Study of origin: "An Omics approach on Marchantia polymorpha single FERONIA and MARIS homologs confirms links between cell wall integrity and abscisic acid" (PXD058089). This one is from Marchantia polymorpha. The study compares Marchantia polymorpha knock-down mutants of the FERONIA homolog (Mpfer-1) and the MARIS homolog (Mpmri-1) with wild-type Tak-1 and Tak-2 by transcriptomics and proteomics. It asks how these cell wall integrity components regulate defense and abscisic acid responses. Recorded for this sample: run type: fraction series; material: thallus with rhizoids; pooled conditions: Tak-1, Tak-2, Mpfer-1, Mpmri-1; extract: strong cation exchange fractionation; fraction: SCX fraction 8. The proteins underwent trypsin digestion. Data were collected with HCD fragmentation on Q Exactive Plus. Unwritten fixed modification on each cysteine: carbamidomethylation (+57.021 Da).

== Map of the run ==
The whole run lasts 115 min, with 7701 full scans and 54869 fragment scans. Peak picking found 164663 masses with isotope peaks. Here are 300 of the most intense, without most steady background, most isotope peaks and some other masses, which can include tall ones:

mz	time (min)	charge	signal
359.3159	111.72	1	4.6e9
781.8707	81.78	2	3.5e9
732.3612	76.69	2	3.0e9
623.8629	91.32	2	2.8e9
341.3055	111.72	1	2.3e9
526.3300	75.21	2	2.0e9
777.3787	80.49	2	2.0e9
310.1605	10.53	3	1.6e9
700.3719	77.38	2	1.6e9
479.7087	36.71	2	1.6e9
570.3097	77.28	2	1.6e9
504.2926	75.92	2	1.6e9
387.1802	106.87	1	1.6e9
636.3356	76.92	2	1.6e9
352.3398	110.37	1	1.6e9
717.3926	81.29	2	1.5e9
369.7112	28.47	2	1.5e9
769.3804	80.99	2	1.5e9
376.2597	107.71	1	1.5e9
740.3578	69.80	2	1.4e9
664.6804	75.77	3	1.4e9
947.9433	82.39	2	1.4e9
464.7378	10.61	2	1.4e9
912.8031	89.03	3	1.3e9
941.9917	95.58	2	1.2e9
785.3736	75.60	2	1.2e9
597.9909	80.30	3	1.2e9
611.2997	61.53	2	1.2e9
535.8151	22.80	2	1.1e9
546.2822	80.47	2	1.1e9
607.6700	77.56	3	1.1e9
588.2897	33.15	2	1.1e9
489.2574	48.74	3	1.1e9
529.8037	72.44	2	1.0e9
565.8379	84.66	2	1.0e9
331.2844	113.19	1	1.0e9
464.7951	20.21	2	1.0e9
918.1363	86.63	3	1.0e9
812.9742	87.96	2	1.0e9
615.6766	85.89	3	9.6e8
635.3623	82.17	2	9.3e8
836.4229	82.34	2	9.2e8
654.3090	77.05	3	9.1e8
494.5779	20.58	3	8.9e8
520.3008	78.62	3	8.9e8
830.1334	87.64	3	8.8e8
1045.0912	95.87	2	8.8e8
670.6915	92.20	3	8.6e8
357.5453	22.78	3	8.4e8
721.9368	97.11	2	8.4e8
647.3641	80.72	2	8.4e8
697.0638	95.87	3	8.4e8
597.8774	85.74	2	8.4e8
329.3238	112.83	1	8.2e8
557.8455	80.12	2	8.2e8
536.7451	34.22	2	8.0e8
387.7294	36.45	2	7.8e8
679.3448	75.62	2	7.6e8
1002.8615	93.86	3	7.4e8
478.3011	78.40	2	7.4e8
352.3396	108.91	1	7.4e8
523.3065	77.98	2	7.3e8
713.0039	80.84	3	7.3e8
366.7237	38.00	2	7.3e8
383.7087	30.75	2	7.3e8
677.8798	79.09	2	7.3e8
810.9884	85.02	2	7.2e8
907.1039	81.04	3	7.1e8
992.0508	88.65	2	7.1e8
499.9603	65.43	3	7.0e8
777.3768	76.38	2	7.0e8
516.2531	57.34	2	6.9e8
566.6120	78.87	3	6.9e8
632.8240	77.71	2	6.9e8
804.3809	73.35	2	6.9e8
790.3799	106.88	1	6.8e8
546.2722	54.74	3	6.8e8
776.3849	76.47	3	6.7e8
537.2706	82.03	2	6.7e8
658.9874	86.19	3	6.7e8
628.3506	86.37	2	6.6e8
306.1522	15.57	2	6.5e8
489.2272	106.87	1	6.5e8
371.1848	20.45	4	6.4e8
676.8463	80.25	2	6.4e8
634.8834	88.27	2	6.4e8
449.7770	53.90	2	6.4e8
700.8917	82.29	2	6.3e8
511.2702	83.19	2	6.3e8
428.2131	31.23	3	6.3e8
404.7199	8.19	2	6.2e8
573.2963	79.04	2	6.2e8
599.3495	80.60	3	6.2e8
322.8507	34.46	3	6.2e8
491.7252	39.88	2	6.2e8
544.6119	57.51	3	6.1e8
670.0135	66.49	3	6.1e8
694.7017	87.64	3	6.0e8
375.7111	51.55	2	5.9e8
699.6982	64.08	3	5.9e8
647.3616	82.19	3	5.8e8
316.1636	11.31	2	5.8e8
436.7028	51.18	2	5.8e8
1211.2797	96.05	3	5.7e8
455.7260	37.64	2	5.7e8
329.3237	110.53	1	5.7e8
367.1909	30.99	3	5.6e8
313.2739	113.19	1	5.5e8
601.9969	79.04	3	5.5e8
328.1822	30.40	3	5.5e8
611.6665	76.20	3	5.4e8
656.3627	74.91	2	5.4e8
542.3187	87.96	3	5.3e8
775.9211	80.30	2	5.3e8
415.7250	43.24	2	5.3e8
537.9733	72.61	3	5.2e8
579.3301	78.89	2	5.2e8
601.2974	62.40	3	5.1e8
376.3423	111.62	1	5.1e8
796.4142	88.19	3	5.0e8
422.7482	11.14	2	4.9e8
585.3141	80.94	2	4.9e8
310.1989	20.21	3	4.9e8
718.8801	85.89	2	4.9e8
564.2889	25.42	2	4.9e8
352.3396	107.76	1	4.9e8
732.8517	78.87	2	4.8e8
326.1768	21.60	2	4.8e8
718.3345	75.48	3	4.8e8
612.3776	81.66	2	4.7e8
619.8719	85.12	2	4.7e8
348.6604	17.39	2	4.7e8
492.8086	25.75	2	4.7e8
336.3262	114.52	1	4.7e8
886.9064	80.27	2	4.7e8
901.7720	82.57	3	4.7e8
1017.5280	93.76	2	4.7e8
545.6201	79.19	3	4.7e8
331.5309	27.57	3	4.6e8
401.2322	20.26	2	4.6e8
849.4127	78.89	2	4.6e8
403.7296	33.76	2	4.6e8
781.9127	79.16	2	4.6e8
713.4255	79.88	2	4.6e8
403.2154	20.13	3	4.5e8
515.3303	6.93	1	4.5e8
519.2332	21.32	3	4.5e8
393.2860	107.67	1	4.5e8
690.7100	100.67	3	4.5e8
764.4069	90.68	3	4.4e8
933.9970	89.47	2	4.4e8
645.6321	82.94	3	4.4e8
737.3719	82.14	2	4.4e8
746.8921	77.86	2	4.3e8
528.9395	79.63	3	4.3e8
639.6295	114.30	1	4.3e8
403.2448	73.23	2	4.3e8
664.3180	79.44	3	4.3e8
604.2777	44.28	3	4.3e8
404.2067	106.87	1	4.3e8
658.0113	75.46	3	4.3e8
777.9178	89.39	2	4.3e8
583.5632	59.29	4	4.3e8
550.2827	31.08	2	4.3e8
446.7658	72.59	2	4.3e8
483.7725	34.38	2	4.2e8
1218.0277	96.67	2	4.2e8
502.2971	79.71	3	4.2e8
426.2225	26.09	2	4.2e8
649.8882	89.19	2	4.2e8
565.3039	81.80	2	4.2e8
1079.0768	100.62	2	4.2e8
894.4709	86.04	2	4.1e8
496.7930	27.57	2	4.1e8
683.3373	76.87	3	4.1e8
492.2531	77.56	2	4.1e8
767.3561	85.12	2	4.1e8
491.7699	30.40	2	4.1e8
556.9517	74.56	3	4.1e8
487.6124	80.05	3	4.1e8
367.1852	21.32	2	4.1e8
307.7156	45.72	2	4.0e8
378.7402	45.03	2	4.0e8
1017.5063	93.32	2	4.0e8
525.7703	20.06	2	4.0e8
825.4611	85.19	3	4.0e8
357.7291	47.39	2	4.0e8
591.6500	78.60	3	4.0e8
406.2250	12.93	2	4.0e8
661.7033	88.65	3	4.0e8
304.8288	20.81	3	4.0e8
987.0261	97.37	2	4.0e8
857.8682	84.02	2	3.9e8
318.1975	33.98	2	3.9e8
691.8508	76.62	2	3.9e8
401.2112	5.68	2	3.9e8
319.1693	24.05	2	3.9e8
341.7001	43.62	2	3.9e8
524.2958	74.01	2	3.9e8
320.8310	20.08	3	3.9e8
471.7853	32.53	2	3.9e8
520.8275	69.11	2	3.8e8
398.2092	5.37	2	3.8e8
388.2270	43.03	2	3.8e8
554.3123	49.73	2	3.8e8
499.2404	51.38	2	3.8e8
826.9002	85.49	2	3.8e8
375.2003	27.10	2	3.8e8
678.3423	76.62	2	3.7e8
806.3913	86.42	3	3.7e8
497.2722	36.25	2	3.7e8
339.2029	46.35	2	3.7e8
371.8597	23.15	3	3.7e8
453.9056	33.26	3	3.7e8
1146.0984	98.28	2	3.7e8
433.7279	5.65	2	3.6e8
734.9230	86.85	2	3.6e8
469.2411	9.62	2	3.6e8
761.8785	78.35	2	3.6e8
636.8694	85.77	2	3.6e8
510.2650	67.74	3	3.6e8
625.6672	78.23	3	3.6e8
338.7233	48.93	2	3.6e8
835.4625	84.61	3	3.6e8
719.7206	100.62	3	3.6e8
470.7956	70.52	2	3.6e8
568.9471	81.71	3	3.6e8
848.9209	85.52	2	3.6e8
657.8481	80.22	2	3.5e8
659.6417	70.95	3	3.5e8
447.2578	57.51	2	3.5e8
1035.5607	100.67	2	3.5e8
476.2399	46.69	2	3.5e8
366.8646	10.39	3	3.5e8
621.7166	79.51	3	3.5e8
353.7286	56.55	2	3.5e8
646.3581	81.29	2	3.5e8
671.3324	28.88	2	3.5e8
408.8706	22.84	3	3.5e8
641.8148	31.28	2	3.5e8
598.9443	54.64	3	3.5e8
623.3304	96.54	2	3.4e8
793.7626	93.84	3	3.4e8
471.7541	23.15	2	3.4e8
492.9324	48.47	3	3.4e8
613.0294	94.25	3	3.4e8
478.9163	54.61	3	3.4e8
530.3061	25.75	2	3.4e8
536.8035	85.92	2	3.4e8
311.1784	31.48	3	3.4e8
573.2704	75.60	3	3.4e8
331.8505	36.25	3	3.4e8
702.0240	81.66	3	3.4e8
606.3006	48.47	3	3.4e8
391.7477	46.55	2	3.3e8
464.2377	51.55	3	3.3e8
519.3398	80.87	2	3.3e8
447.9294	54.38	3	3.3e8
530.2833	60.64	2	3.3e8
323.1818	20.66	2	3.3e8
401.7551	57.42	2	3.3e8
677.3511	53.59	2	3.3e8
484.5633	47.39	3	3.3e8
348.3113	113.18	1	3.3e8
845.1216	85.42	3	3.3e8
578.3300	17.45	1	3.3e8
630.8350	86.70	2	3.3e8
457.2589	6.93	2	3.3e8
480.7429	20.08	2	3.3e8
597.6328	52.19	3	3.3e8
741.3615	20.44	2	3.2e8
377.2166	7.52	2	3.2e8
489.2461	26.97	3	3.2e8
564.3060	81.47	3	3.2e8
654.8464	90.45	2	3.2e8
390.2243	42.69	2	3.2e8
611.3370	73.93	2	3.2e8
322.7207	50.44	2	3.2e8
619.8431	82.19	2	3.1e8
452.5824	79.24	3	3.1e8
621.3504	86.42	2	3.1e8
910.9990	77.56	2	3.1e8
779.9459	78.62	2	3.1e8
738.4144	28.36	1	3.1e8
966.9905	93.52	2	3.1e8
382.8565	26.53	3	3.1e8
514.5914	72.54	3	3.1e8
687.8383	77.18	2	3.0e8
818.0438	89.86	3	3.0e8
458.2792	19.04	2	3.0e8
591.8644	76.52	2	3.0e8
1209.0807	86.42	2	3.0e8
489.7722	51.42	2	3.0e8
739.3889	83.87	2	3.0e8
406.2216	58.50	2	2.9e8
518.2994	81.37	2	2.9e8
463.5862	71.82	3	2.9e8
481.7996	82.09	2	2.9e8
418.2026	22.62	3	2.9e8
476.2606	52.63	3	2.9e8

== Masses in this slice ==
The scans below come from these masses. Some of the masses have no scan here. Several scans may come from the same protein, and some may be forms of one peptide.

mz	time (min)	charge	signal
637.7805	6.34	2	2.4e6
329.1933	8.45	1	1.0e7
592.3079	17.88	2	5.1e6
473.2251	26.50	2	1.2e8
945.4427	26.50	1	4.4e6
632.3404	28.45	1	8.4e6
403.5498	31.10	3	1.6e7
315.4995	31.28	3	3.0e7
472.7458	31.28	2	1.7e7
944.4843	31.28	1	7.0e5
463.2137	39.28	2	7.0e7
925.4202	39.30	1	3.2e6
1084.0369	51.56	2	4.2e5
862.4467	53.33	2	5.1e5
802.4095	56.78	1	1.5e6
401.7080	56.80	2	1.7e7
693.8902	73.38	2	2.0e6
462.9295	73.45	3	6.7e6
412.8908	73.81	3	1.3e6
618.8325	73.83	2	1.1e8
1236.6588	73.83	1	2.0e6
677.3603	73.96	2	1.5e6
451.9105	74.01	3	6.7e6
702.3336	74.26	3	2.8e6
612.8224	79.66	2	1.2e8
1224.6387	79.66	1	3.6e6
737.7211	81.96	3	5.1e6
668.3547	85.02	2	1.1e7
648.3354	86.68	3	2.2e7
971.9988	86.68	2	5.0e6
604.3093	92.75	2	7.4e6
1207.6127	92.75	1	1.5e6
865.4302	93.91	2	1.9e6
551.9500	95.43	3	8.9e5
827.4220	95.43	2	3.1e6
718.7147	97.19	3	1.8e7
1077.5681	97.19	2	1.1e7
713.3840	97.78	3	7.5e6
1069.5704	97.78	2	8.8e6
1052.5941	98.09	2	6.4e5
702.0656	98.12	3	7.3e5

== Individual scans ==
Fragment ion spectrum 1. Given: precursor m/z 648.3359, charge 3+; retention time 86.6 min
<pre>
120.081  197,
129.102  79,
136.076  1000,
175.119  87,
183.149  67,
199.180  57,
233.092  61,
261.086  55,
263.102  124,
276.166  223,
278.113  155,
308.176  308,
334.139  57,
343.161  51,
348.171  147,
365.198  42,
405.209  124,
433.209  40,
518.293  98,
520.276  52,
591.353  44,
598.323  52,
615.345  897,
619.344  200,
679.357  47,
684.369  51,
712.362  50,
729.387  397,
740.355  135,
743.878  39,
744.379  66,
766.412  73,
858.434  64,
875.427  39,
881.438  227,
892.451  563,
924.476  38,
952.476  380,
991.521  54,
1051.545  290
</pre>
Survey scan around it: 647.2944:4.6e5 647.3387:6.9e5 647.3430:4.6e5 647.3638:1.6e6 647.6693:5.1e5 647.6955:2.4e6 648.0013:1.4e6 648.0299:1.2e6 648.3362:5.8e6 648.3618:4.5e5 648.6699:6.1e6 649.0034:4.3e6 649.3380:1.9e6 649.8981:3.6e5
Peak identities:
120.081 → imm. F
136.076 → imm. Y
175.119 → y1
263.102 → int. FD
276.166 → y2
278.113 → int. YN
308.176 → y5^2
334.139 → int. FDA
365.198 → y6^2
405.209 → y3
433.209 → int. VFDA
518.293 → y4
520.276 → b4
591.353 → a5
598.323 → y5-NH3
615.345 → y5
619.344 → b5
712.362 → y12^2
729.387 → y6
766.412 → b6
875.427 → y7-NH3
881.438 → b7
892.451 → y7
924.476 → a8
952.476 → b8
991.521 → y8
1051.545 → b9
Proposed sequence: KYDLVFDAVYNPLETR (prob. 99%)

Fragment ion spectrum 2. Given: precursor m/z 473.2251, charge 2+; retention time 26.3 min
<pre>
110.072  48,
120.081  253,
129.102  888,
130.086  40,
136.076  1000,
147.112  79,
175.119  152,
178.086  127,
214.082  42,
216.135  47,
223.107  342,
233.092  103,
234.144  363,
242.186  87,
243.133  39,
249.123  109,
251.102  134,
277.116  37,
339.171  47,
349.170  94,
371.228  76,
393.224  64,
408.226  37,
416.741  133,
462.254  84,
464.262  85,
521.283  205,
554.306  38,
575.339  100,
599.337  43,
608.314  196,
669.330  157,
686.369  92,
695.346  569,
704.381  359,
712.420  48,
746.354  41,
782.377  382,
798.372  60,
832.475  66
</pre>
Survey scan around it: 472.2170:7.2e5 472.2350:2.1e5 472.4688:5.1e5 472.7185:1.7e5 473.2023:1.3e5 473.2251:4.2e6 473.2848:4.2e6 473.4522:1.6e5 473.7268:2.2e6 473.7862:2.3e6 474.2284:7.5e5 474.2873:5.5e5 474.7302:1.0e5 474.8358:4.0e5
Peak identities:
120.081 → imm. F
136.076 → imm. Y
175.119 → y1
223.107 → a2
233.092 → b2-H2O
251.102 → b2
339.171 → y7-H2O^2
393.224 → y3
464.262 → y4
521.283 → y5
608.314 → y6
695.346 → y7
782.377 → y8
Proposed sequence: YSSSGAAFR (prob. 99%)

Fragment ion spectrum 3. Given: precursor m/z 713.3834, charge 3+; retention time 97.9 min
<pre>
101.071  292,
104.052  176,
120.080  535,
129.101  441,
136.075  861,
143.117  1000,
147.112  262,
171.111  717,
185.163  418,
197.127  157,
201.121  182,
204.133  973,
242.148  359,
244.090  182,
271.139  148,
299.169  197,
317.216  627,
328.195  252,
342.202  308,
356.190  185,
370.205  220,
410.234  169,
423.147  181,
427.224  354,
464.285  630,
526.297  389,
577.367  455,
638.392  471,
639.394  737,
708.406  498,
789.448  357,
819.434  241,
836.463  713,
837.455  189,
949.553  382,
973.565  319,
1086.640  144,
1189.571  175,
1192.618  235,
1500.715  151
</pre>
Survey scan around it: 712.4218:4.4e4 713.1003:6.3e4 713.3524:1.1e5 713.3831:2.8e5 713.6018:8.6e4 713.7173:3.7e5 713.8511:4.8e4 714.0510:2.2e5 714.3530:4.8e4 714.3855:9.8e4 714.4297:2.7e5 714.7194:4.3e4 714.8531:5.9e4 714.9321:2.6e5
Peak identities:
101.071 → imm. Q
104.052 → imm. M
120.080 → imm. F
129.101 → y1-H2O
136.075 → imm. Y
143.117 → a2
147.112 → y1
171.111 → b2
201.121 → int. LS
204.133 → y2
242.148 → b3
244.090 → int. DQ
299.169 → b4
317.216 → y3
370.205 → b5
423.147 → int. SGYD
427.224 → b6
464.285 → y4
526.297 → b7
577.367 → y5
708.406 → y6
819.434 → y7-NH3
836.463 → y7
949.553 → y8
1189.571 → b13
1192.618 → y10
Proposed sequence: AVAGAGVLSGYDQLQMLFLGK (prob. 99%)

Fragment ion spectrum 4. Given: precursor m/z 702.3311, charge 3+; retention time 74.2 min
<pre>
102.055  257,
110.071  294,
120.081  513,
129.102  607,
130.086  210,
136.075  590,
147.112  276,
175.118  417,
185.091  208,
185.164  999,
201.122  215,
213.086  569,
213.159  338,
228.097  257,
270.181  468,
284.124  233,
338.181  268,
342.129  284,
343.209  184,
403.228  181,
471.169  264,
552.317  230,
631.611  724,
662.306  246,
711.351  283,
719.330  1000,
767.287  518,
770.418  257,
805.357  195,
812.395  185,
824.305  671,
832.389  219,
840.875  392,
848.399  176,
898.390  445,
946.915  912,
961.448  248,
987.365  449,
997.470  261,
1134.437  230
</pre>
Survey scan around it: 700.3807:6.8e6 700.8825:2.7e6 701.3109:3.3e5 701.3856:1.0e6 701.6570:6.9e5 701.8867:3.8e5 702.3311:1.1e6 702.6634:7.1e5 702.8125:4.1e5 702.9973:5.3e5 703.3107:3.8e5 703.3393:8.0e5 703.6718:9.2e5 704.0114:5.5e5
Peak identities:
102.055 → imm. E
110.071 → imm. H
136.075 → imm. Y
175.118 → y1
185.164 → a2
213.159 → b2
284.124 → int. PDA
338.181 → y2
552.317 → y4
631.611 → y16^3
805.357 → y13^2
812.395 → y6
840.875 → y14^2
898.390 → y15^2
946.915 → y16^2
961.448 → b9-H2O
997.470 → y8
Proposed sequence: VIPDAMTNHENAMETLYR (prob. 99%)

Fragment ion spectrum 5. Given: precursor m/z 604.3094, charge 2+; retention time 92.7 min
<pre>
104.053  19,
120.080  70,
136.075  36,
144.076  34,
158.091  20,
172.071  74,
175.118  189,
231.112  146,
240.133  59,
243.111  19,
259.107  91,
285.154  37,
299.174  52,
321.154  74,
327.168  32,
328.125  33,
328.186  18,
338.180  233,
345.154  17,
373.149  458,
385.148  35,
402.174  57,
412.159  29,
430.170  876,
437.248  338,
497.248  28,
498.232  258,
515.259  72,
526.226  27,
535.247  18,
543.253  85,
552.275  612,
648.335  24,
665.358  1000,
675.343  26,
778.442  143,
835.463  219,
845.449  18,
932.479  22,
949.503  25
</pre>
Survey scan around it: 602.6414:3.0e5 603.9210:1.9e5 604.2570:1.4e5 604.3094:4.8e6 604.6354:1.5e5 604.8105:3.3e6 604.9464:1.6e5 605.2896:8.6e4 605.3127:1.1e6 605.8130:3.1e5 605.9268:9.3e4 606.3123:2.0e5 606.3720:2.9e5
Peak identities:
120.080 → imm. F
136.075 → imm. Y
144.076 → int. NG-CO
158.091 → y1-NH3
172.071 → int. NG
175.118 → y1
231.112 → a2
259.107 → b2
285.154 → int. NGL
321.154 → y2-NH3
328.186 → int. LDV
338.180 → y2
345.154 → a3
373.149 → b3
402.174 → a4
412.159 → b4-H2O
430.170 → b4
437.248 → y3
515.259 → a5
526.226 → b5-NH3
535.247 → y4-NH3
543.253 → b5
552.275 → y4
648.335 → y5-NH3
665.358 → y5
778.442 → y6
835.463 → y7
932.479 → y8-NH3
949.503 → y8
Proposed sequence: (-17.03)-QFNGLLDVYR (prob. 99%)

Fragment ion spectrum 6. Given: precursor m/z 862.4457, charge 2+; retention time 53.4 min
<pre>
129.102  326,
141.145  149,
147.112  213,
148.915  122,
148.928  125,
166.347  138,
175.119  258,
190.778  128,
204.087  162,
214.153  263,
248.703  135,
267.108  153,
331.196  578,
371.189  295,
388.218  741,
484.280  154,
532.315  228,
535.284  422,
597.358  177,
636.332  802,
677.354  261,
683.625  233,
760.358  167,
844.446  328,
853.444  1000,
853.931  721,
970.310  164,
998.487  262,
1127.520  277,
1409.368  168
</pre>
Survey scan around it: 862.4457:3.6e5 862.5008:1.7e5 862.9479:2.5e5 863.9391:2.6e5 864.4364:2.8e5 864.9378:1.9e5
Peak identities:
129.102 → y1-H2O
147.112 → y1
214.153 → a2
371.189 → b3
484.280 → b4
597.358 → b5
677.354 → y11^2
853.444 → p-H2O^2
853.931 → p-NH3^2
998.487 → y8
1127.520 → y9
Proposed sequence: QLELIETHQQEVEK (prob. 90%)

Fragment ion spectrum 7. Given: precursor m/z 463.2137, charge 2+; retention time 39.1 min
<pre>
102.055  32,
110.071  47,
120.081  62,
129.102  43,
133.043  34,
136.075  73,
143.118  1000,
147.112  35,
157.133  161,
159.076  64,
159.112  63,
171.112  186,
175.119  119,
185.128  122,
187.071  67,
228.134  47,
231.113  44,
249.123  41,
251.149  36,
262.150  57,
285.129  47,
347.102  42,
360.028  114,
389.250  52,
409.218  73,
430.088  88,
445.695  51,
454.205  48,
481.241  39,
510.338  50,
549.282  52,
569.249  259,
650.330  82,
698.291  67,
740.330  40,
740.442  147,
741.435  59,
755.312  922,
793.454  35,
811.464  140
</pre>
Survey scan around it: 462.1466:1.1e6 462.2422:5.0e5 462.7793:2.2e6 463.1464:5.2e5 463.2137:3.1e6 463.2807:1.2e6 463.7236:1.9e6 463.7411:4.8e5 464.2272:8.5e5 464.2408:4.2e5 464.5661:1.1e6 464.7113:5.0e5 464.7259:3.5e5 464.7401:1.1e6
Peak identities:
102.055 → imm. E
120.081 → imm. F
133.043 → imm. C(cam)
143.118 → a2
159.076 → int. GE-CO
171.112 → b2
175.119 → y1
187.071 → int. GE
228.134 → b3
262.150 → y2
285.129 → y4^2
347.102 → int. GEC
409.218 → y3
454.205 → p-H2O^2
569.249 → y4
698.291 → y5
755.312 → y6
Proposed sequence: GIGECFSR (prob. 99%)

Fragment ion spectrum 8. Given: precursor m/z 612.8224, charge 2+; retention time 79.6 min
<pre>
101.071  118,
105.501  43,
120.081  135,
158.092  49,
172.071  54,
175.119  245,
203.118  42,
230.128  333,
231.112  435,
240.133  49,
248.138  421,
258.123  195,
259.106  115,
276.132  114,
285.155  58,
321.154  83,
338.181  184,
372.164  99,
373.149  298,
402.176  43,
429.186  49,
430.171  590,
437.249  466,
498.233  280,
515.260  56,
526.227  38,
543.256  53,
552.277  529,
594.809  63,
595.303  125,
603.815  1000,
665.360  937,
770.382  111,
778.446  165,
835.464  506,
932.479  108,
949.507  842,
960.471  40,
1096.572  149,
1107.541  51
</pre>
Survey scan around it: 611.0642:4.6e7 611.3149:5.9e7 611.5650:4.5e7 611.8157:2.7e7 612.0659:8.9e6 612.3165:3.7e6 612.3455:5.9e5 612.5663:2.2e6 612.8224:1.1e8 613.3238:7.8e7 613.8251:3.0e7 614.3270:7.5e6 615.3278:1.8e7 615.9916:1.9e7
Relative to scan 5, this peptide measures about 17.03 Da heavier. The peaks in common include scan 5's y1, y2, y3, y4, y5, y6, y7 and y8. Shifted by that mass: that scan's b2 to 276.132.
Peak identities:
101.071 → a1
120.081 → imm. F
158.092 → y1-NH3
172.071 → int. NG
175.119 → y1
248.138 → a2
258.123 → b2-H2O
259.106 → b2-NH3
276.132 → b2
285.155 → int. NGL
321.154 → y2-NH3
338.181 → y2
372.164 → b3-H2O
373.149 → b3-NH3
429.186 → b4-H2O
430.171 → b4-NH3
437.249 → y3
543.256 → b5-NH3
552.277 → y4
603.815 → p-H2O^2
665.360 → y5
770.382 → b7-H2O
778.446 → y6
835.464 → y7
932.479 → y8-NH3
949.507 → y8
1096.572 → y9
Proposed sequence: QFNGLLDVYR (prob. 99%)

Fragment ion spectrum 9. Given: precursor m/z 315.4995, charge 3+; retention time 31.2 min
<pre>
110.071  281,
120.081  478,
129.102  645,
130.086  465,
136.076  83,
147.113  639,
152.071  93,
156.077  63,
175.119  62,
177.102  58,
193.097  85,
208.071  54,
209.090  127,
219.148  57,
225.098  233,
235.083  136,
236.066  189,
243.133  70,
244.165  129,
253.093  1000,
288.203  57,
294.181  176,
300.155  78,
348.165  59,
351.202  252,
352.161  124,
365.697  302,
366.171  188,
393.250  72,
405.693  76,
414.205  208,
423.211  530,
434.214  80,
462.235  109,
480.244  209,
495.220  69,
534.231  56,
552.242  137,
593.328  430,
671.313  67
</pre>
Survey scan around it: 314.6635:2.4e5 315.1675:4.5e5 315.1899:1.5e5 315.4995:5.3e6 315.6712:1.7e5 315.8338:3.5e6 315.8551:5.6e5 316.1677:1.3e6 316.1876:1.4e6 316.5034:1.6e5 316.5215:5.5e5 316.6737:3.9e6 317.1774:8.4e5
Peak identities:
110.071 → imm. H
120.081 → imm. F
129.102 → y1-H2O
130.086 → y1-NH3
147.113 → y1
225.098 → int. DH-CO
243.133 → int. IE
253.093 → int. DH
294.181 → y2
300.155 → int. IEG
351.202 → y3
352.161 → b3
365.697 → y6^2
414.205 → y7-H2O^2
423.211 → y7^2
462.235 → y4-H2O
480.244 → y4
495.220 → int. DHIE
593.328 → y5
Proposed sequence: VDHIEGFK (prob. 99%)

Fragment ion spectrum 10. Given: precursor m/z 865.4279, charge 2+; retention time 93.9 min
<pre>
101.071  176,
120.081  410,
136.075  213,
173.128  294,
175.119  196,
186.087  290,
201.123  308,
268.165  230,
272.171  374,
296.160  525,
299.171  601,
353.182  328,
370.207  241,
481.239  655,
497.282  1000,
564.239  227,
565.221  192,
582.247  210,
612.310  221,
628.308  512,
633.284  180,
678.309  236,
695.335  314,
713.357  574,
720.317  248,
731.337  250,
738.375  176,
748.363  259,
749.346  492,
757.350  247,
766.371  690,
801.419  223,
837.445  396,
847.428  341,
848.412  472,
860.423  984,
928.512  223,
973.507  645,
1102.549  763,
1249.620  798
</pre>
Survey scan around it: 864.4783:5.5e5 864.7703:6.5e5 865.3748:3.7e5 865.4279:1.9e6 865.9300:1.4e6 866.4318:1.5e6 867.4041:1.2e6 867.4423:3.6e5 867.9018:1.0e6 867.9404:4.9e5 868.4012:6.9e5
Peak identities:
101.071 → imm. Q
120.081 → imm. F
175.119 → y1
186.087 → int. GQ
268.165 → a3
272.171 → y2
296.160 → b3
299.171 → int. IGQ
353.182 → b4
370.207 → int. AIGQ
481.239 → b5
497.282 → y5
612.310 → y6
628.308 → b6
713.357 → y7
757.350 → b7
860.423 → y8
973.507 → y9
1102.549 → y10
1249.620 → y11
Proposed sequence: (-17.03)-QAIGQFELFTDGPAPR (prob. 99%)

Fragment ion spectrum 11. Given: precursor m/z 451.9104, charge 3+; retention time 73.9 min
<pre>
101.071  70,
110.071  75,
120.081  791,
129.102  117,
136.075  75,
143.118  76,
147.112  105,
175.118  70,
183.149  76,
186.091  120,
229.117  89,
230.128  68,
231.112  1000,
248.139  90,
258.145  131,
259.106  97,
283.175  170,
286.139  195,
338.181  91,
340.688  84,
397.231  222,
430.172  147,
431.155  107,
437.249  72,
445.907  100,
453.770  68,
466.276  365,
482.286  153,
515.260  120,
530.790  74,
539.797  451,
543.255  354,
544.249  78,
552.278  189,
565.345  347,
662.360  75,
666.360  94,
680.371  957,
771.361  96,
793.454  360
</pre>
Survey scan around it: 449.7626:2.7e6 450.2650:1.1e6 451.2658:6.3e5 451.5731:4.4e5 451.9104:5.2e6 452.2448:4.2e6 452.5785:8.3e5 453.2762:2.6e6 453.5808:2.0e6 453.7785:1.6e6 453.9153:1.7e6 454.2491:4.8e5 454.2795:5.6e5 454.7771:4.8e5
Peak identities:
101.071 → a1
120.081 → imm. F
129.102 → y1-H2O
136.075 → imm. Y
147.112 → y1
229.117 → int. LD
248.139 → a2
259.106 → b2-NH3
283.175 → y4^2
286.139 → int. N(+0.98)GL
340.688 → y5^2
397.231 → y6^2
430.172 → b4-H2O
431.155 → b4-NH3
445.907 → p-H2O^3
453.770 → y7^2
466.276 → y3
482.286 → y8^2
530.790 → y9-H2O^2
539.797 → y9^2
543.255 → b5-H2O
565.345 → y4
662.360 → y5-H2O
680.371 → y5
771.361 → b7-H2O
793.454 → y6
Proposed sequence: QFN(+0.98)GLLDVYRK (prob. 98%)

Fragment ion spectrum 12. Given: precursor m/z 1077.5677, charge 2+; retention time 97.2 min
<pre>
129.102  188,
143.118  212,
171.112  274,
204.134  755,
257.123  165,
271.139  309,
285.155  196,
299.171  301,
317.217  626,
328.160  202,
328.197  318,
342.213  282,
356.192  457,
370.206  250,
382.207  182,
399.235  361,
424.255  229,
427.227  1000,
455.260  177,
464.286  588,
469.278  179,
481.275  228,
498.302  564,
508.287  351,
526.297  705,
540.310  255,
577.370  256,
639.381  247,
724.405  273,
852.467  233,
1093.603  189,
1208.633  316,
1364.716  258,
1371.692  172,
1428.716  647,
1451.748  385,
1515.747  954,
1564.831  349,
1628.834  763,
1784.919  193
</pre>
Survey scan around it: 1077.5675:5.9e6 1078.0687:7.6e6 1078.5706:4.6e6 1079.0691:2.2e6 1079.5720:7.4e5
Compared with scan 3, the neutral mass is about 15.99 Da heavier. Recurring here: that scan's b4, b5, b6, b7, y2, y3, y4 and y5. Moved by the same mass: that scan's y6 to 724.405, y7 to 852.467, y10 to 1208.633.
Peak identities:
129.102 → y1-H2O
143.118 → a2
171.112 → b2
204.134 → y2
257.123 → int. AGAG
285.155 → int. GAGV
299.171 → b4
317.217 → y3
342.213 → a5
370.206 → b5
399.235 → a6
427.227 → b6
464.286 → y4
498.302 → a7
508.287 → b7-H2O
526.297 → b7
577.370 → y5
639.381 → b8
724.405 → y6
852.467 → y7
1093.603 → y9
1208.633 → y10
1364.716 → y12-CH4SO
1371.692 → y11
1428.716 → y12
1451.748 → y13-CH4SO
1515.747 → y13
1564.831 → y14-CH4SO
1628.834 → y14
1784.919 → y16
Proposed sequence: AVAGAGVLSGYDQLQM(+15.99)LFLGK (prob. 99%)

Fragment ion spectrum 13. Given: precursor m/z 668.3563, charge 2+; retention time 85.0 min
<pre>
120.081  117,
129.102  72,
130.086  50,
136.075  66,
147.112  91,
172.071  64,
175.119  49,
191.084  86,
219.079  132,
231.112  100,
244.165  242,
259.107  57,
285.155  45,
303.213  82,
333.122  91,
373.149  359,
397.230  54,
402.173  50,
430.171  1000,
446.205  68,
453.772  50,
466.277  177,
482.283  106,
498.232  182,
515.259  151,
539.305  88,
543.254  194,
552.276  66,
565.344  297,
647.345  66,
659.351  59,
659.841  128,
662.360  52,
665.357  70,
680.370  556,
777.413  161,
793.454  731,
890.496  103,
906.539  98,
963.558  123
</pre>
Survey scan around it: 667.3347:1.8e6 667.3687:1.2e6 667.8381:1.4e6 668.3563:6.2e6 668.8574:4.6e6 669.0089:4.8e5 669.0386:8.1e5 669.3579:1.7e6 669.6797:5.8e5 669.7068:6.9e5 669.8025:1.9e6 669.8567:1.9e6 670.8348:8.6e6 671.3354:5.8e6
Against scan 5, the neutral mass is about 128.09 Da heavier. The peaks in common include scan 5's b2, b3, b4 and b5. Shifted by that mass: scan 5's y1 to 303.213 (y2 here), y2 to 466.277 (y3 here), y3 to 565.344 (y4 here), y4 to 680.370 (y5 here), y5 to 793.454 (y6 here).
Peak identities:
120.081 → imm. F
129.102 → y1-H2O
130.086 → y1-NH3
136.075 → imm. Y
147.112 → y1
172.071 → int. NG
231.112 → a2
259.107 → b2
285.155 → int. NGL
303.213 → y2
373.149 → b3
397.230 → y6^2
402.173 → a4
430.171 → b4
453.772 → y7^2
466.277 → y3
482.283 → y8^2
515.259 → a5
539.305 → y9^2
543.254 → b5
565.344 → y4
659.351 → p-H2O^2
659.841 → p-NH3^2
662.360 → y5-H2O
680.370 → y5
793.454 → y6
906.539 → y7
963.558 → y8
Proposed sequence: (-17.03)-QFNGLLDVYRK (prob. 99%)

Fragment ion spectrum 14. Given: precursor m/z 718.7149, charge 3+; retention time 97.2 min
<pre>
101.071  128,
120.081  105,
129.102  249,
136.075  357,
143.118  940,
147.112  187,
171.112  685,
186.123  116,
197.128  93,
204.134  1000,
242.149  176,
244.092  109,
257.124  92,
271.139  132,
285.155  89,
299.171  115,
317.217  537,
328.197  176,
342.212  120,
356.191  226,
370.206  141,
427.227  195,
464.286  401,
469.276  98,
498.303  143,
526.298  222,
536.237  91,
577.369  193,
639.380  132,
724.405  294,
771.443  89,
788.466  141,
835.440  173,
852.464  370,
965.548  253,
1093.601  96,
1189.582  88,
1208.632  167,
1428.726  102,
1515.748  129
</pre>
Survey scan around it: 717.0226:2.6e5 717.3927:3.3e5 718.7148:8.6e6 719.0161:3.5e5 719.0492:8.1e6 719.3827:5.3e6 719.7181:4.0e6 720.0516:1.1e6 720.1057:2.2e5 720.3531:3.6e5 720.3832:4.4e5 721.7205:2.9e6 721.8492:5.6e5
Same neutral mass as scan 12, in a different charge state and at about the same time. Recurring here: that scan's y4, y5, y6, y7, y9, y10, y12 and y13.
Peak identities:
101.071 → imm. Q
120.081 → imm. F
129.102 → y1-H2O
136.075 → imm. Y
143.118 → a2
147.112 → y1
171.112 → b2
186.123 → y2-H2O
204.134 → y2
242.149 → b3
244.092 → int. DQ
257.124 → int. AGAG
285.155 → int. GAGV
299.171 → b4
317.217 → y3
342.212 → a5
370.206 → b5
427.227 → b6
464.286 → y4
498.303 → a7
526.298 → b7
577.369 → y5
639.380 → b8
724.405 → y6
788.466 → y7-CH4SO
835.440 → y7-NH3
852.464 → y7
965.548 → y8
1093.601 → y9
1189.582 → b13
1208.632 → y10
1428.726 → y12
1515.748 → y13
Proposed sequence: AVAGAGVLSGYDQLQM(+15.99)LFLGK (prob. 99%)

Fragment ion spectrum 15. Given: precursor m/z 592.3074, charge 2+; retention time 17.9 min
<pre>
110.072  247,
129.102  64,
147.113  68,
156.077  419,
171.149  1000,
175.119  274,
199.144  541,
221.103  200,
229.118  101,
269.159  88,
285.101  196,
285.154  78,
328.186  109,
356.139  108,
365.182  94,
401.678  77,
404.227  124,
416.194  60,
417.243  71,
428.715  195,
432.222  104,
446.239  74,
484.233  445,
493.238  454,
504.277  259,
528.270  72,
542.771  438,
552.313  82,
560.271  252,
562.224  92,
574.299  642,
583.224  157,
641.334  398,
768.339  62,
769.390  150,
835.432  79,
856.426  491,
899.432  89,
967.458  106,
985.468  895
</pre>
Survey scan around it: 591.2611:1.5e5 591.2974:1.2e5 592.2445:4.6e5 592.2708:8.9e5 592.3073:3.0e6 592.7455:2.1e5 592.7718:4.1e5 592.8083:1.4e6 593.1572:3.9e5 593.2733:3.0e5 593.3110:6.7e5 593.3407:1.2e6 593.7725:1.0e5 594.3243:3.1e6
Peak identities:
110.072 → imm. H
171.149 → a2
175.119 → y1
199.144 → b2
229.118 → int. VE
328.186 → b3
417.243 → y3
428.715 → y7^2
484.233 → y8-H2O^2
493.238 → y8^2
504.277 → y4
542.771 → y9^2
641.334 → y5
769.390 → y6
856.426 → y7
967.458 → y8-H2O
985.468 → y8
Proposed sequence: VVESQHSLER (prob. 99%)

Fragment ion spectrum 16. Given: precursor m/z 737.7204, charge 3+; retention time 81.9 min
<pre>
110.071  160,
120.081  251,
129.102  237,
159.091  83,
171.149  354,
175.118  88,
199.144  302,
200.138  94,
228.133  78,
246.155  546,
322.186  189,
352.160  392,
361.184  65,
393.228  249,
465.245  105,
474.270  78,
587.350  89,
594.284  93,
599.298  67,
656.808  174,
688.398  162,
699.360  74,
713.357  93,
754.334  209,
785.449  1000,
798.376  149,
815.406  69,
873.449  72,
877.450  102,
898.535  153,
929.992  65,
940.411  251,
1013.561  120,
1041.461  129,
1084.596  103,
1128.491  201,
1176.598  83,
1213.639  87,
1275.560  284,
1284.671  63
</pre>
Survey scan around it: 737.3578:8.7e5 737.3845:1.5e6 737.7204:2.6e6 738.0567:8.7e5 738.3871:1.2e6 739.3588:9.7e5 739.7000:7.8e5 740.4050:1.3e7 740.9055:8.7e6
Peak identities:
110.071 → imm. H
120.081 → imm. F
175.118 → y1
200.138 → int. KA
246.155 → y2
352.160 → b3
361.184 → y3
393.228 → y7^2
465.245 → b4
474.270 → y4
587.350 → y5
594.284 → b5
599.298 → b11^2
656.808 → b12^2
688.398 → y6
713.357 → b13^2
785.449 → y7
798.376 → b7
873.449 → y16^2
898.535 → y8
929.992 → y17^2
1013.561 → y9
1084.596 → y10
1213.639 → y11
1284.671 → y12
Proposed sequence: VDHIEGFKAEADLPTLLDAR as its M+1 isotope (prob. 99%)

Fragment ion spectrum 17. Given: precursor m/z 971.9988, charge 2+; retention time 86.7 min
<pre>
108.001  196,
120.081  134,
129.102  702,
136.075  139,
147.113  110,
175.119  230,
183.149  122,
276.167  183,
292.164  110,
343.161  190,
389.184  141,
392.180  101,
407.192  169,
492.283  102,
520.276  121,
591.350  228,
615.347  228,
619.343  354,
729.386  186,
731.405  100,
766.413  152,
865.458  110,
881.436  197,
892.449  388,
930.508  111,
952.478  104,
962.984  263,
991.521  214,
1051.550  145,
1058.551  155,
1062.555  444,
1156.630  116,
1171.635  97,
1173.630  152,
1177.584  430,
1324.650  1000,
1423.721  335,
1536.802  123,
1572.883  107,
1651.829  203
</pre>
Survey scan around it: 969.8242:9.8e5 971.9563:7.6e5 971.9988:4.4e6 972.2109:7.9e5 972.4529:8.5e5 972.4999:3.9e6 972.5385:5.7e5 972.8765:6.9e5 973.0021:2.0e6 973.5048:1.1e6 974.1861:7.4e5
The same neutral mass as scan 1, at another charge and at about the same time. Shared peaks include scan 1's b8, b9, y1, y2, y5, y6, y7 and y8.
Peak identities:
120.081 → imm. F
136.075 → imm. Y
175.119 → y1
276.167 → y2
292.164 → b2
389.184 → b3-H2O
392.180 → int. YDL
407.192 → b3
492.283 → a4
520.276 → b4
591.350 → a5
615.347 → y5
619.343 → b5
729.386 → y6
766.413 → b6
881.436 → b7
892.449 → y7
952.478 → b8
962.984 → p-H2O^2
991.521 → y8
1051.550 → b9
1062.555 → y9
1177.584 → y10
1324.650 → y11
1423.721 → y12
1536.802 → y13
1651.829 → y14
Proposed sequence: KYDLVFDAVYNPLETR (prob. 99%)

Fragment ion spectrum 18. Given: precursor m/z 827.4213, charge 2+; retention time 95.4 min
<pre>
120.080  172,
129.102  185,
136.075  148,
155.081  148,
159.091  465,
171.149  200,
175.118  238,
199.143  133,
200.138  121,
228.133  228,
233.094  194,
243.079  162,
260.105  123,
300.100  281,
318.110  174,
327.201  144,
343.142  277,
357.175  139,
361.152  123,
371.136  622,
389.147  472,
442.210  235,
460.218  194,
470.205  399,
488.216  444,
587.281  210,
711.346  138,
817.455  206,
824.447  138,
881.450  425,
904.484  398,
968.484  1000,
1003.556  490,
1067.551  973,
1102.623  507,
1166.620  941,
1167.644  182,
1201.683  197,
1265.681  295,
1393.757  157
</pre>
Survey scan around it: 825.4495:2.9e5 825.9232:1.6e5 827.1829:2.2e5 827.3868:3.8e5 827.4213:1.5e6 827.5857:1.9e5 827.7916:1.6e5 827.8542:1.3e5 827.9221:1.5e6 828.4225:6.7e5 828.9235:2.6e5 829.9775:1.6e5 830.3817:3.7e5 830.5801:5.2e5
Peak identities:
120.080 → imm. F
171.149 → int. VV-CO
175.118 → y1
199.143 → int. VV
228.133 → int. GAV
233.094 → a2
243.079 → b2-H2O
260.105 → int. MGA
300.100 → b3-H2O
318.110 → b3
327.201 → int. GAVV
361.152 → a4
371.136 → b4-H2O
389.147 → b4
460.218 → a5
470.205 → b5-H2O
488.216 → b5
587.281 → b6
711.346 → y5
817.455 → y7-CH4SO
881.450 → y7
904.484 → y8-CH4SO
968.484 → y8
1003.556 → y9-CH4SO
1067.551 → y9
1102.623 → y10-CH4SO
1166.620 → y10
1201.683 → y11-CH4SO
1265.681 → y11
1393.757 → y13
Proposed sequence: EMGAVVVSGIEM(+15.99)FIR (prob. 99%)

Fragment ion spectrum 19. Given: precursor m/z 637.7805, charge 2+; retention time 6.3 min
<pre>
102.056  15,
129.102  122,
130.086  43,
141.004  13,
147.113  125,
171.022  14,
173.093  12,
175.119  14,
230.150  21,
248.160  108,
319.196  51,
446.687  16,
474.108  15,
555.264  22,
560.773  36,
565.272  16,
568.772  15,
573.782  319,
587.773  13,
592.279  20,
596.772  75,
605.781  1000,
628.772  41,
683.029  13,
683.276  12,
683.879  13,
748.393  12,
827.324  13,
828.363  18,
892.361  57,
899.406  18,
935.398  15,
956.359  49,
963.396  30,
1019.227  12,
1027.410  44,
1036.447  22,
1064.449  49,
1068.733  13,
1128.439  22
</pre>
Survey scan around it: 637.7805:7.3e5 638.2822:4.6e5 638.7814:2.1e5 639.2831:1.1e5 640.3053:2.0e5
Peak identities:
102.056 → imm. E
129.102 → y1-H2O
130.086 → y1-NH3
147.113 → y1
230.150 → y2-H2O
248.160 → y2
319.196 → y3
605.781 → p-CH4SO^2
628.772 → p-H2O^2
683.276 → b5
827.324 → b7
892.361 → b8-CH4SO
956.359 → b8
963.396 → b9-CH4SO
1027.410 → b9
1064.449 → b10-CH4SO
1128.439 → b10
Proposed sequence: RMM(+15.99)M(+15.99)TSGEATK (prob. 40%); alternatively RM(+15.99)MM(+15.99)TSGEATK (prob. 35%); alternatively RM(+15.99)M(+15.99)MTSGEATK (prob. 25%)

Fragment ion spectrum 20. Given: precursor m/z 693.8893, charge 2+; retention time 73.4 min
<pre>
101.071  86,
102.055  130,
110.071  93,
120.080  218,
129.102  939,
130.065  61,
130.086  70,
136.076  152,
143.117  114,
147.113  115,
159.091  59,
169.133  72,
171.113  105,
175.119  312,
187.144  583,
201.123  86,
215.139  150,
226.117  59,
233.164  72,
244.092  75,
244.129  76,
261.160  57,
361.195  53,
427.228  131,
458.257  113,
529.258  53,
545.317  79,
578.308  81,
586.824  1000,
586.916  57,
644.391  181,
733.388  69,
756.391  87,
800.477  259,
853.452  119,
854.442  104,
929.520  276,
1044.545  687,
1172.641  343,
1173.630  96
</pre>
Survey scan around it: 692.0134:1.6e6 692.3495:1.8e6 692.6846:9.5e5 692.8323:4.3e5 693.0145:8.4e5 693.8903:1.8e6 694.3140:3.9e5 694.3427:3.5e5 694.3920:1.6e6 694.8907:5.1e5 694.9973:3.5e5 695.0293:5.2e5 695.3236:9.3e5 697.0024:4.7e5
Peak identities:
102.055 → imm. E
143.117 → int. VA-CO
159.091 → imm. W
171.113 → int. VA
175.119 → y1
187.144 → a2
215.139 → b2
244.129 → int. KD
361.195 → y2
458.257 → b4
545.317 → y4
578.308 → y10-NH3^2
586.824 → y10^2
644.391 → y5
800.477 → y7
929.520 → y8
1044.545 → y9
1172.641 → y10
Proposed sequence: TIKDEGVVALWR (prob. 99%)

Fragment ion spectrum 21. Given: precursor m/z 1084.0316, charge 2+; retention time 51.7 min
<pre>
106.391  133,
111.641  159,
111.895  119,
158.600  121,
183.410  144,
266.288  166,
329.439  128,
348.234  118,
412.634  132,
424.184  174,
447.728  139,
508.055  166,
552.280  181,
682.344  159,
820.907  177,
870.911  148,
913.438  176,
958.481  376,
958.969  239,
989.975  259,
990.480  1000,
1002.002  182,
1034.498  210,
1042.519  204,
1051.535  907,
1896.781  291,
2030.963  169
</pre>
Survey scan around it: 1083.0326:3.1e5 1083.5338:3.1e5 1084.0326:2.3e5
Peak identities: no assignments
Proposed sequence: no reliable match

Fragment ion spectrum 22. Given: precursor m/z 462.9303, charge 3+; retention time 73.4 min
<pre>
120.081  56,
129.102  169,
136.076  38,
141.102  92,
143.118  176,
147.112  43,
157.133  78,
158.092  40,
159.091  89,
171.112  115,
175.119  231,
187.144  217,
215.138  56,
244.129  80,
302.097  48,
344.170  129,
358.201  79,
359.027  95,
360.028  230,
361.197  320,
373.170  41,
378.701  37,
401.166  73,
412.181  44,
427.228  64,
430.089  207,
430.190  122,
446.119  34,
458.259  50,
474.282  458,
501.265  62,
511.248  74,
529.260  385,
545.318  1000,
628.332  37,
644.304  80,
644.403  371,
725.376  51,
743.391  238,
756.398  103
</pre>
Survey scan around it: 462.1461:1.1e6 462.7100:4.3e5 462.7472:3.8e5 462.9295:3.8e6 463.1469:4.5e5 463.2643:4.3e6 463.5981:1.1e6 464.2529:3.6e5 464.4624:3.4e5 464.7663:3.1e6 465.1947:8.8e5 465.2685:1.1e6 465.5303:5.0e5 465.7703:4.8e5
Same neutral mass as scan 20, in a different charge state and at about the same time. Shared peaks include that scan's b2, b4, y1, y2 and y4.
Peak identities:
143.118 → int. VA-CO
158.092 → y1-NH3
159.091 → imm. W
171.112 → int. VA
175.119 → y1
187.144 → a2
215.138 → b2
244.129 → int. KD
302.097 → int. DEG
344.170 → y2-NH3
361.197 → y2
373.170 → int. KDE
401.166 → int. DEGV
430.190 → int. KDEG
458.259 → b4
474.282 → y3
545.318 → y4
725.376 → b7-H2O
743.391 → b7
Proposed sequence: TIKDEGVVALWR (prob. 99%)

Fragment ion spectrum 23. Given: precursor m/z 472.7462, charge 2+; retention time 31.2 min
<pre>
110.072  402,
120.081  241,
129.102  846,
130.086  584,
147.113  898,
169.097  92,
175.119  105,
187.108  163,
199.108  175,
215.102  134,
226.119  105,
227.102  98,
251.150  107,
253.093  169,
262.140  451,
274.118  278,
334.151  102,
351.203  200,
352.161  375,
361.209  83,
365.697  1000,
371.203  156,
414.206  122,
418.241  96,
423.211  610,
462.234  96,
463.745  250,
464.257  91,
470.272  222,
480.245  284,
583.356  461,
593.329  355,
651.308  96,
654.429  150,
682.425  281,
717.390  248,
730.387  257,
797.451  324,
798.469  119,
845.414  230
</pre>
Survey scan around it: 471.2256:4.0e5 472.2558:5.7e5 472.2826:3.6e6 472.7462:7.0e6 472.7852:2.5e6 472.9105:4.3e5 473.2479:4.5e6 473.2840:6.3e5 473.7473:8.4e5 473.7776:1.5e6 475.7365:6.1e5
Same neutral mass as scan 9, at another charge and at about the same time. Recurring here: that scan's b3, y1, y3, y4, y5, y6^2 and y7^2.
Peak identities:
110.072 → imm. H
120.081 → imm. F
129.102 → y1-H2O
130.086 → y1-NH3
147.113 → y1
187.108 → a2
215.102 → b2
251.150 → int. HI
253.093 → int. DH
334.151 → b3-H2O
351.203 → y3
352.161 → b3
365.697 → y6^2
414.206 → y7-H2O^2
423.211 → y7^2
462.234 → y4-H2O
463.745 → p-H2O^2
480.245 → y4
593.329 → y5
651.308 → b6
730.387 → y6
845.414 → y7
Proposed sequence: VDHIEGFK (prob. 99%)

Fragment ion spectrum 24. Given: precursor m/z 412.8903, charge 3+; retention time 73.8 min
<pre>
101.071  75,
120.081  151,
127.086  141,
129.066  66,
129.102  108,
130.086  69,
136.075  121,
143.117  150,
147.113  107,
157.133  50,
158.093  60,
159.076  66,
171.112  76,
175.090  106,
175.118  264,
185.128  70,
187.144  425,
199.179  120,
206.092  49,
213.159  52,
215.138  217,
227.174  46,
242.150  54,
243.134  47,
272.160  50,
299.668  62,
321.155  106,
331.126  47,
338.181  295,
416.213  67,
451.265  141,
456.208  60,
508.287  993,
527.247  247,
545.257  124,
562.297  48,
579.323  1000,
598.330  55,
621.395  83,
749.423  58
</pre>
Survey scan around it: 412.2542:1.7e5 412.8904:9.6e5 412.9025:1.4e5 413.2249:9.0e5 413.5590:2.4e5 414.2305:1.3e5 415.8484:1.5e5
Peak identities:
101.071 → int. AG-CO
129.066 → int. AG
136.075 → imm. Y
143.117 → int. GI-CO
157.133 → int. LA-CO
158.093 → y1-NH3
159.076 → int. AS
171.112 → int. GI
175.118 → y1
185.128 → int. LA
187.144 → a2
215.138 → b2
242.150 → int. GIA
272.160 → int. LAS
321.155 → y2-NH3
331.126 → int. ASDG
338.181 → y2
451.265 → y3
508.287 → y4
527.247 → b6-H2O
545.257 → b6
562.297 → y5-NH3
579.323 → y5
749.423 → y7
Proposed sequence: TLASDGIAGLYR (prob. 99%)

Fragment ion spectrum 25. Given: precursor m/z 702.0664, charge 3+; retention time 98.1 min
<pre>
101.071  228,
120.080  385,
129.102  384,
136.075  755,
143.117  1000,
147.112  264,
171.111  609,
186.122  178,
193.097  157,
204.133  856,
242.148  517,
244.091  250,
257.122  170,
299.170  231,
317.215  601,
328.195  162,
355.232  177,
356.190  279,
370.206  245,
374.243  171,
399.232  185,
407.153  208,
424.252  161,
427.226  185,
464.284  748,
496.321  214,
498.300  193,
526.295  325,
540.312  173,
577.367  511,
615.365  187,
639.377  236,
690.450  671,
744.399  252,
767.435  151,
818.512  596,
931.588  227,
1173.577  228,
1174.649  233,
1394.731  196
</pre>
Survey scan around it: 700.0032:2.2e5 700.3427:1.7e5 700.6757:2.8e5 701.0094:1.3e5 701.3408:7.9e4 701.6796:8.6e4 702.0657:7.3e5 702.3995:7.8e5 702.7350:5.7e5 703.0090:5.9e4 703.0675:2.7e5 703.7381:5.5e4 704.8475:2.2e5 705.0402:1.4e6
Peak identities:
101.071 → imm. Q
120.080 → imm. F
129.102 → y1-H2O
136.075 → imm. Y
143.117 → a2
147.112 → y1
171.111 → b2
186.122 → y2-H2O
204.133 → y2
242.148 → b3
244.091 → int. DQ
257.122 → int. AGAG
299.170 → b4
317.215 → y3
355.232 → int. LQI
370.206 → b5
374.243 → int. ILF
399.232 → a6
407.153 → int. YDQ
427.226 → b6
464.284 → y4
498.300 → a7
526.295 → b7
577.367 → y5
639.377 → b8
690.450 → y6
767.435 → b10
818.512 → y7
931.588 → y8
1173.577 → b13
Proposed sequence: AVAGAGVLAGYDQLQILFLGK (prob. 99%)

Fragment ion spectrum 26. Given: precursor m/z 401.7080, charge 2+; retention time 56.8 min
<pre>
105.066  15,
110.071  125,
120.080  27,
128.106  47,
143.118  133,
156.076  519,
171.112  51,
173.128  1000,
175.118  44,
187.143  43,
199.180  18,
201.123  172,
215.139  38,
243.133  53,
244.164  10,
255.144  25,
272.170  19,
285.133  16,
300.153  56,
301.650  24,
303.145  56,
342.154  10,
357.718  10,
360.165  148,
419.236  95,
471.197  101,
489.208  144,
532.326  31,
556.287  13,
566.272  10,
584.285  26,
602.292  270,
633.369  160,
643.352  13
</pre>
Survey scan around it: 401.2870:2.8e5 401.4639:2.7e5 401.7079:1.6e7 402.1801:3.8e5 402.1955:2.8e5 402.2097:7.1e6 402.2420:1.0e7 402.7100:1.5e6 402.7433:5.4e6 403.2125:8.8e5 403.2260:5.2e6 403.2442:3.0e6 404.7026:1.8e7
Peak identities:
110.071 → imm. H
120.080 → imm. F
156.076 → y1
173.128 → a2
201.123 → b2
215.139 → int. IE-CO
243.133 → int. IE
285.133 → y2-H2O
300.153 → int. IEG
301.650 → y5^2
303.145 → y2
342.154 → y3-H2O
360.165 → y3
471.197 → y4-H2O
489.208 → y4
584.285 → y5-H2O
602.292 → y5
Proposed sequence: SIIEGFH (prob. 99%)

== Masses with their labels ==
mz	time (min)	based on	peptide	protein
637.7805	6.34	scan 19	RMM(+15.99)M(+15.99)TSGEATK (site uncertain)	ADP/ATP translocase (A0AAF6BJ26)
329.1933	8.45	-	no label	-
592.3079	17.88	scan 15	VVESQHSLER	Nucleoporin NSP1-like C-terminal domain-containing protein (A0A176VWN8)
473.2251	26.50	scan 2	YSSSGAAFR	a variant or close relative of ADP/ATP translocase (A0AAF6BJ26)
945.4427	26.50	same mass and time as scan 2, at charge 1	YSSSGAAFR	a variant or close relative of ADP/ATP translocase (A0AAF6BJ26)
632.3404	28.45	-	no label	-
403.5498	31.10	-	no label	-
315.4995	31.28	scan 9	VDHIEGFK	shikimate dehydrogenase (NADP(+)) (A0AAF6BRY5)
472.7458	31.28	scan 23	VDHIEGFK	shikimate dehydrogenase (NADP(+)) (A0AAF6BRY5)
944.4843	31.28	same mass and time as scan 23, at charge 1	VDHIEGFK	shikimate dehydrogenase (NADP(+)) (A0AAF6BRY5)
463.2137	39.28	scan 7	GIGECFSR	ADP/ATP translocase (A0AAF6BJ26)
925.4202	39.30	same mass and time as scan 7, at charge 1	GIGECFSR	ADP/ATP translocase (A0AAF6BJ26)
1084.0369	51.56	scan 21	no label	-
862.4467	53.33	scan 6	QLELIETHQQEVEK	Nucleoporin NSP1-like C-terminal domain-containing protein (A0A176VWN8)
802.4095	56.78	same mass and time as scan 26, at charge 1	SIIEGFH	shikimate dehydrogenase (NADP(+)) (A0AAF6BRY5)
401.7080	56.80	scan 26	SIIEGFH	shikimate dehydrogenase (NADP(+)) (A0AAF6BRY5)
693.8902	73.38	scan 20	TIKDEGVVALWR	ADP/ATP translocase (A0AAF6BJ26)
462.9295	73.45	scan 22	TIKDEGVVALWR	ADP/ATP translocase (A0AAF6BJ26)
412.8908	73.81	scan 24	TLASDGIAGLYR	ADP/ATP translocase (A0AAF6BJ26)
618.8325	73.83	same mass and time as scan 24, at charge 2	TLASDGIAGLYR	ADP/ATP translocase (A0AAF6BJ26)
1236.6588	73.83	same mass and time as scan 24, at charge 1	TLASDGIAGLYR	ADP/ATP translocase (A0AAF6BJ26)
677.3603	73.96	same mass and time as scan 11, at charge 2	QFN(+0.98)GLLDVYRK	ADP/ATP translocase (A0AAF6BJ26)
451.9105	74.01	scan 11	QFN(+0.98)GLLDVYRK	ADP/ATP translocase (A0AAF6BJ26)
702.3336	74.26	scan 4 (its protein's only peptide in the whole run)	VIPDAMTNHENAMETLYR	GDSL esterase/lipase (A0A176VME0) (rests on one peptide)
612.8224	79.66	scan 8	QFNGLLDVYR	ADP/ATP translocase (A0AAF6BJ26)
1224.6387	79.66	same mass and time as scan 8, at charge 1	QFNGLLDVYR	ADP/ATP translocase (A0AAF6BJ26)
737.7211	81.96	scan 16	VDHIEGFKAEADLPTLLDAR as its M+1 isotope	shikimate dehydrogenase (NADP(+)) (A0AAF6BRY5)
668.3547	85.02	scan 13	(-17.03)-QFNGLLDVYRK	ADP/ATP translocase (A0AAF6BJ26)
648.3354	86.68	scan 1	KYDLVFDAVYNPLETR	shikimate dehydrogenase (NADP(+)) (A0AAF6BRY5)
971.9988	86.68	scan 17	KYDLVFDAVYNPLETR	shikimate dehydrogenase (NADP(+)) (A0AAF6BRY5)
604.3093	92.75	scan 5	(-17.03)-QFNGLLDVYR	ADP/ATP translocase (A0AAF6BJ26)
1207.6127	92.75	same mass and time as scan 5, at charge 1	(-17.03)-QFNGLLDVYR	ADP/ATP translocase (A0AAF6BJ26)
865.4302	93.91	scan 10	(-17.03)-QAIGQFELFTDGPAPR	shikimate dehydrogenase (NADP(+)) (A0AAF6BRY5)
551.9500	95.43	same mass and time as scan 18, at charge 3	EMGAVVVSGIEM(+15.99)FIR	shikimate dehydrogenase (NADP(+)) (A0AAF6BRY5)
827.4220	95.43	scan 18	EMGAVVVSGIEM(+15.99)FIR	shikimate dehydrogenase (NADP(+)) (A0AAF6BRY5)
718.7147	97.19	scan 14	AVAGAGVLSGYDQLQM(+15.99)LFLGK	a variant or close relative of ADP/ATP translocase (A0AAF6BJ26)
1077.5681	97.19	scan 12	AVAGAGVLSGYDQLQM(+15.99)LFLGK	a variant or close relative of ADP/ATP translocase (A0AAF6BJ26)
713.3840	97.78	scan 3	AVAGAGVLSGYDQLQMLFLGK	a variant or close relative of ADP/ATP translocase (A0AAF6BJ26)
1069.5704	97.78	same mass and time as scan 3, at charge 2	AVAGAGVLSGYDQLQMLFLGK	a variant or close relative of ADP/ATP translocase (A0AAF6BJ26)
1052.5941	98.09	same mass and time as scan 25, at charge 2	AVAGAGVLAGYDQLQILFLGK	ADP/ATP translocase (A0AAF6BJ26)
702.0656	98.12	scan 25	AVAGAGVLAGYDQLQILFLGK	ADP/ATP translocase (A0AAF6BJ26)

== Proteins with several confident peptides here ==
- Scans 1, 9, 10, 16, 17, 18, 23 and 26: 6 peptides of shikimate dehydrogenase (NADP(+)) (Mp_6g14360, A0AAF6BRY5). These scans cover residues 38-57, 450-465, 472-502 and 507-513 of its 513 residues.
- Scans 2, 3, 5, 7, 8, 11, 12, 13, 14, 19, 20, 22, 24 and 25: 9 peptides of ADP/ATP translocase (Mp_5g16750, A0AAF6BJ26) or of its close relatives.
- Scans 6 and 15: 2 peptides of Nucleoporin NSP1-like C-terminal domain-containing protein (AXG93_1052s1190, A0A176VWN8). These scans cover residues 610-633 of its 757 residues.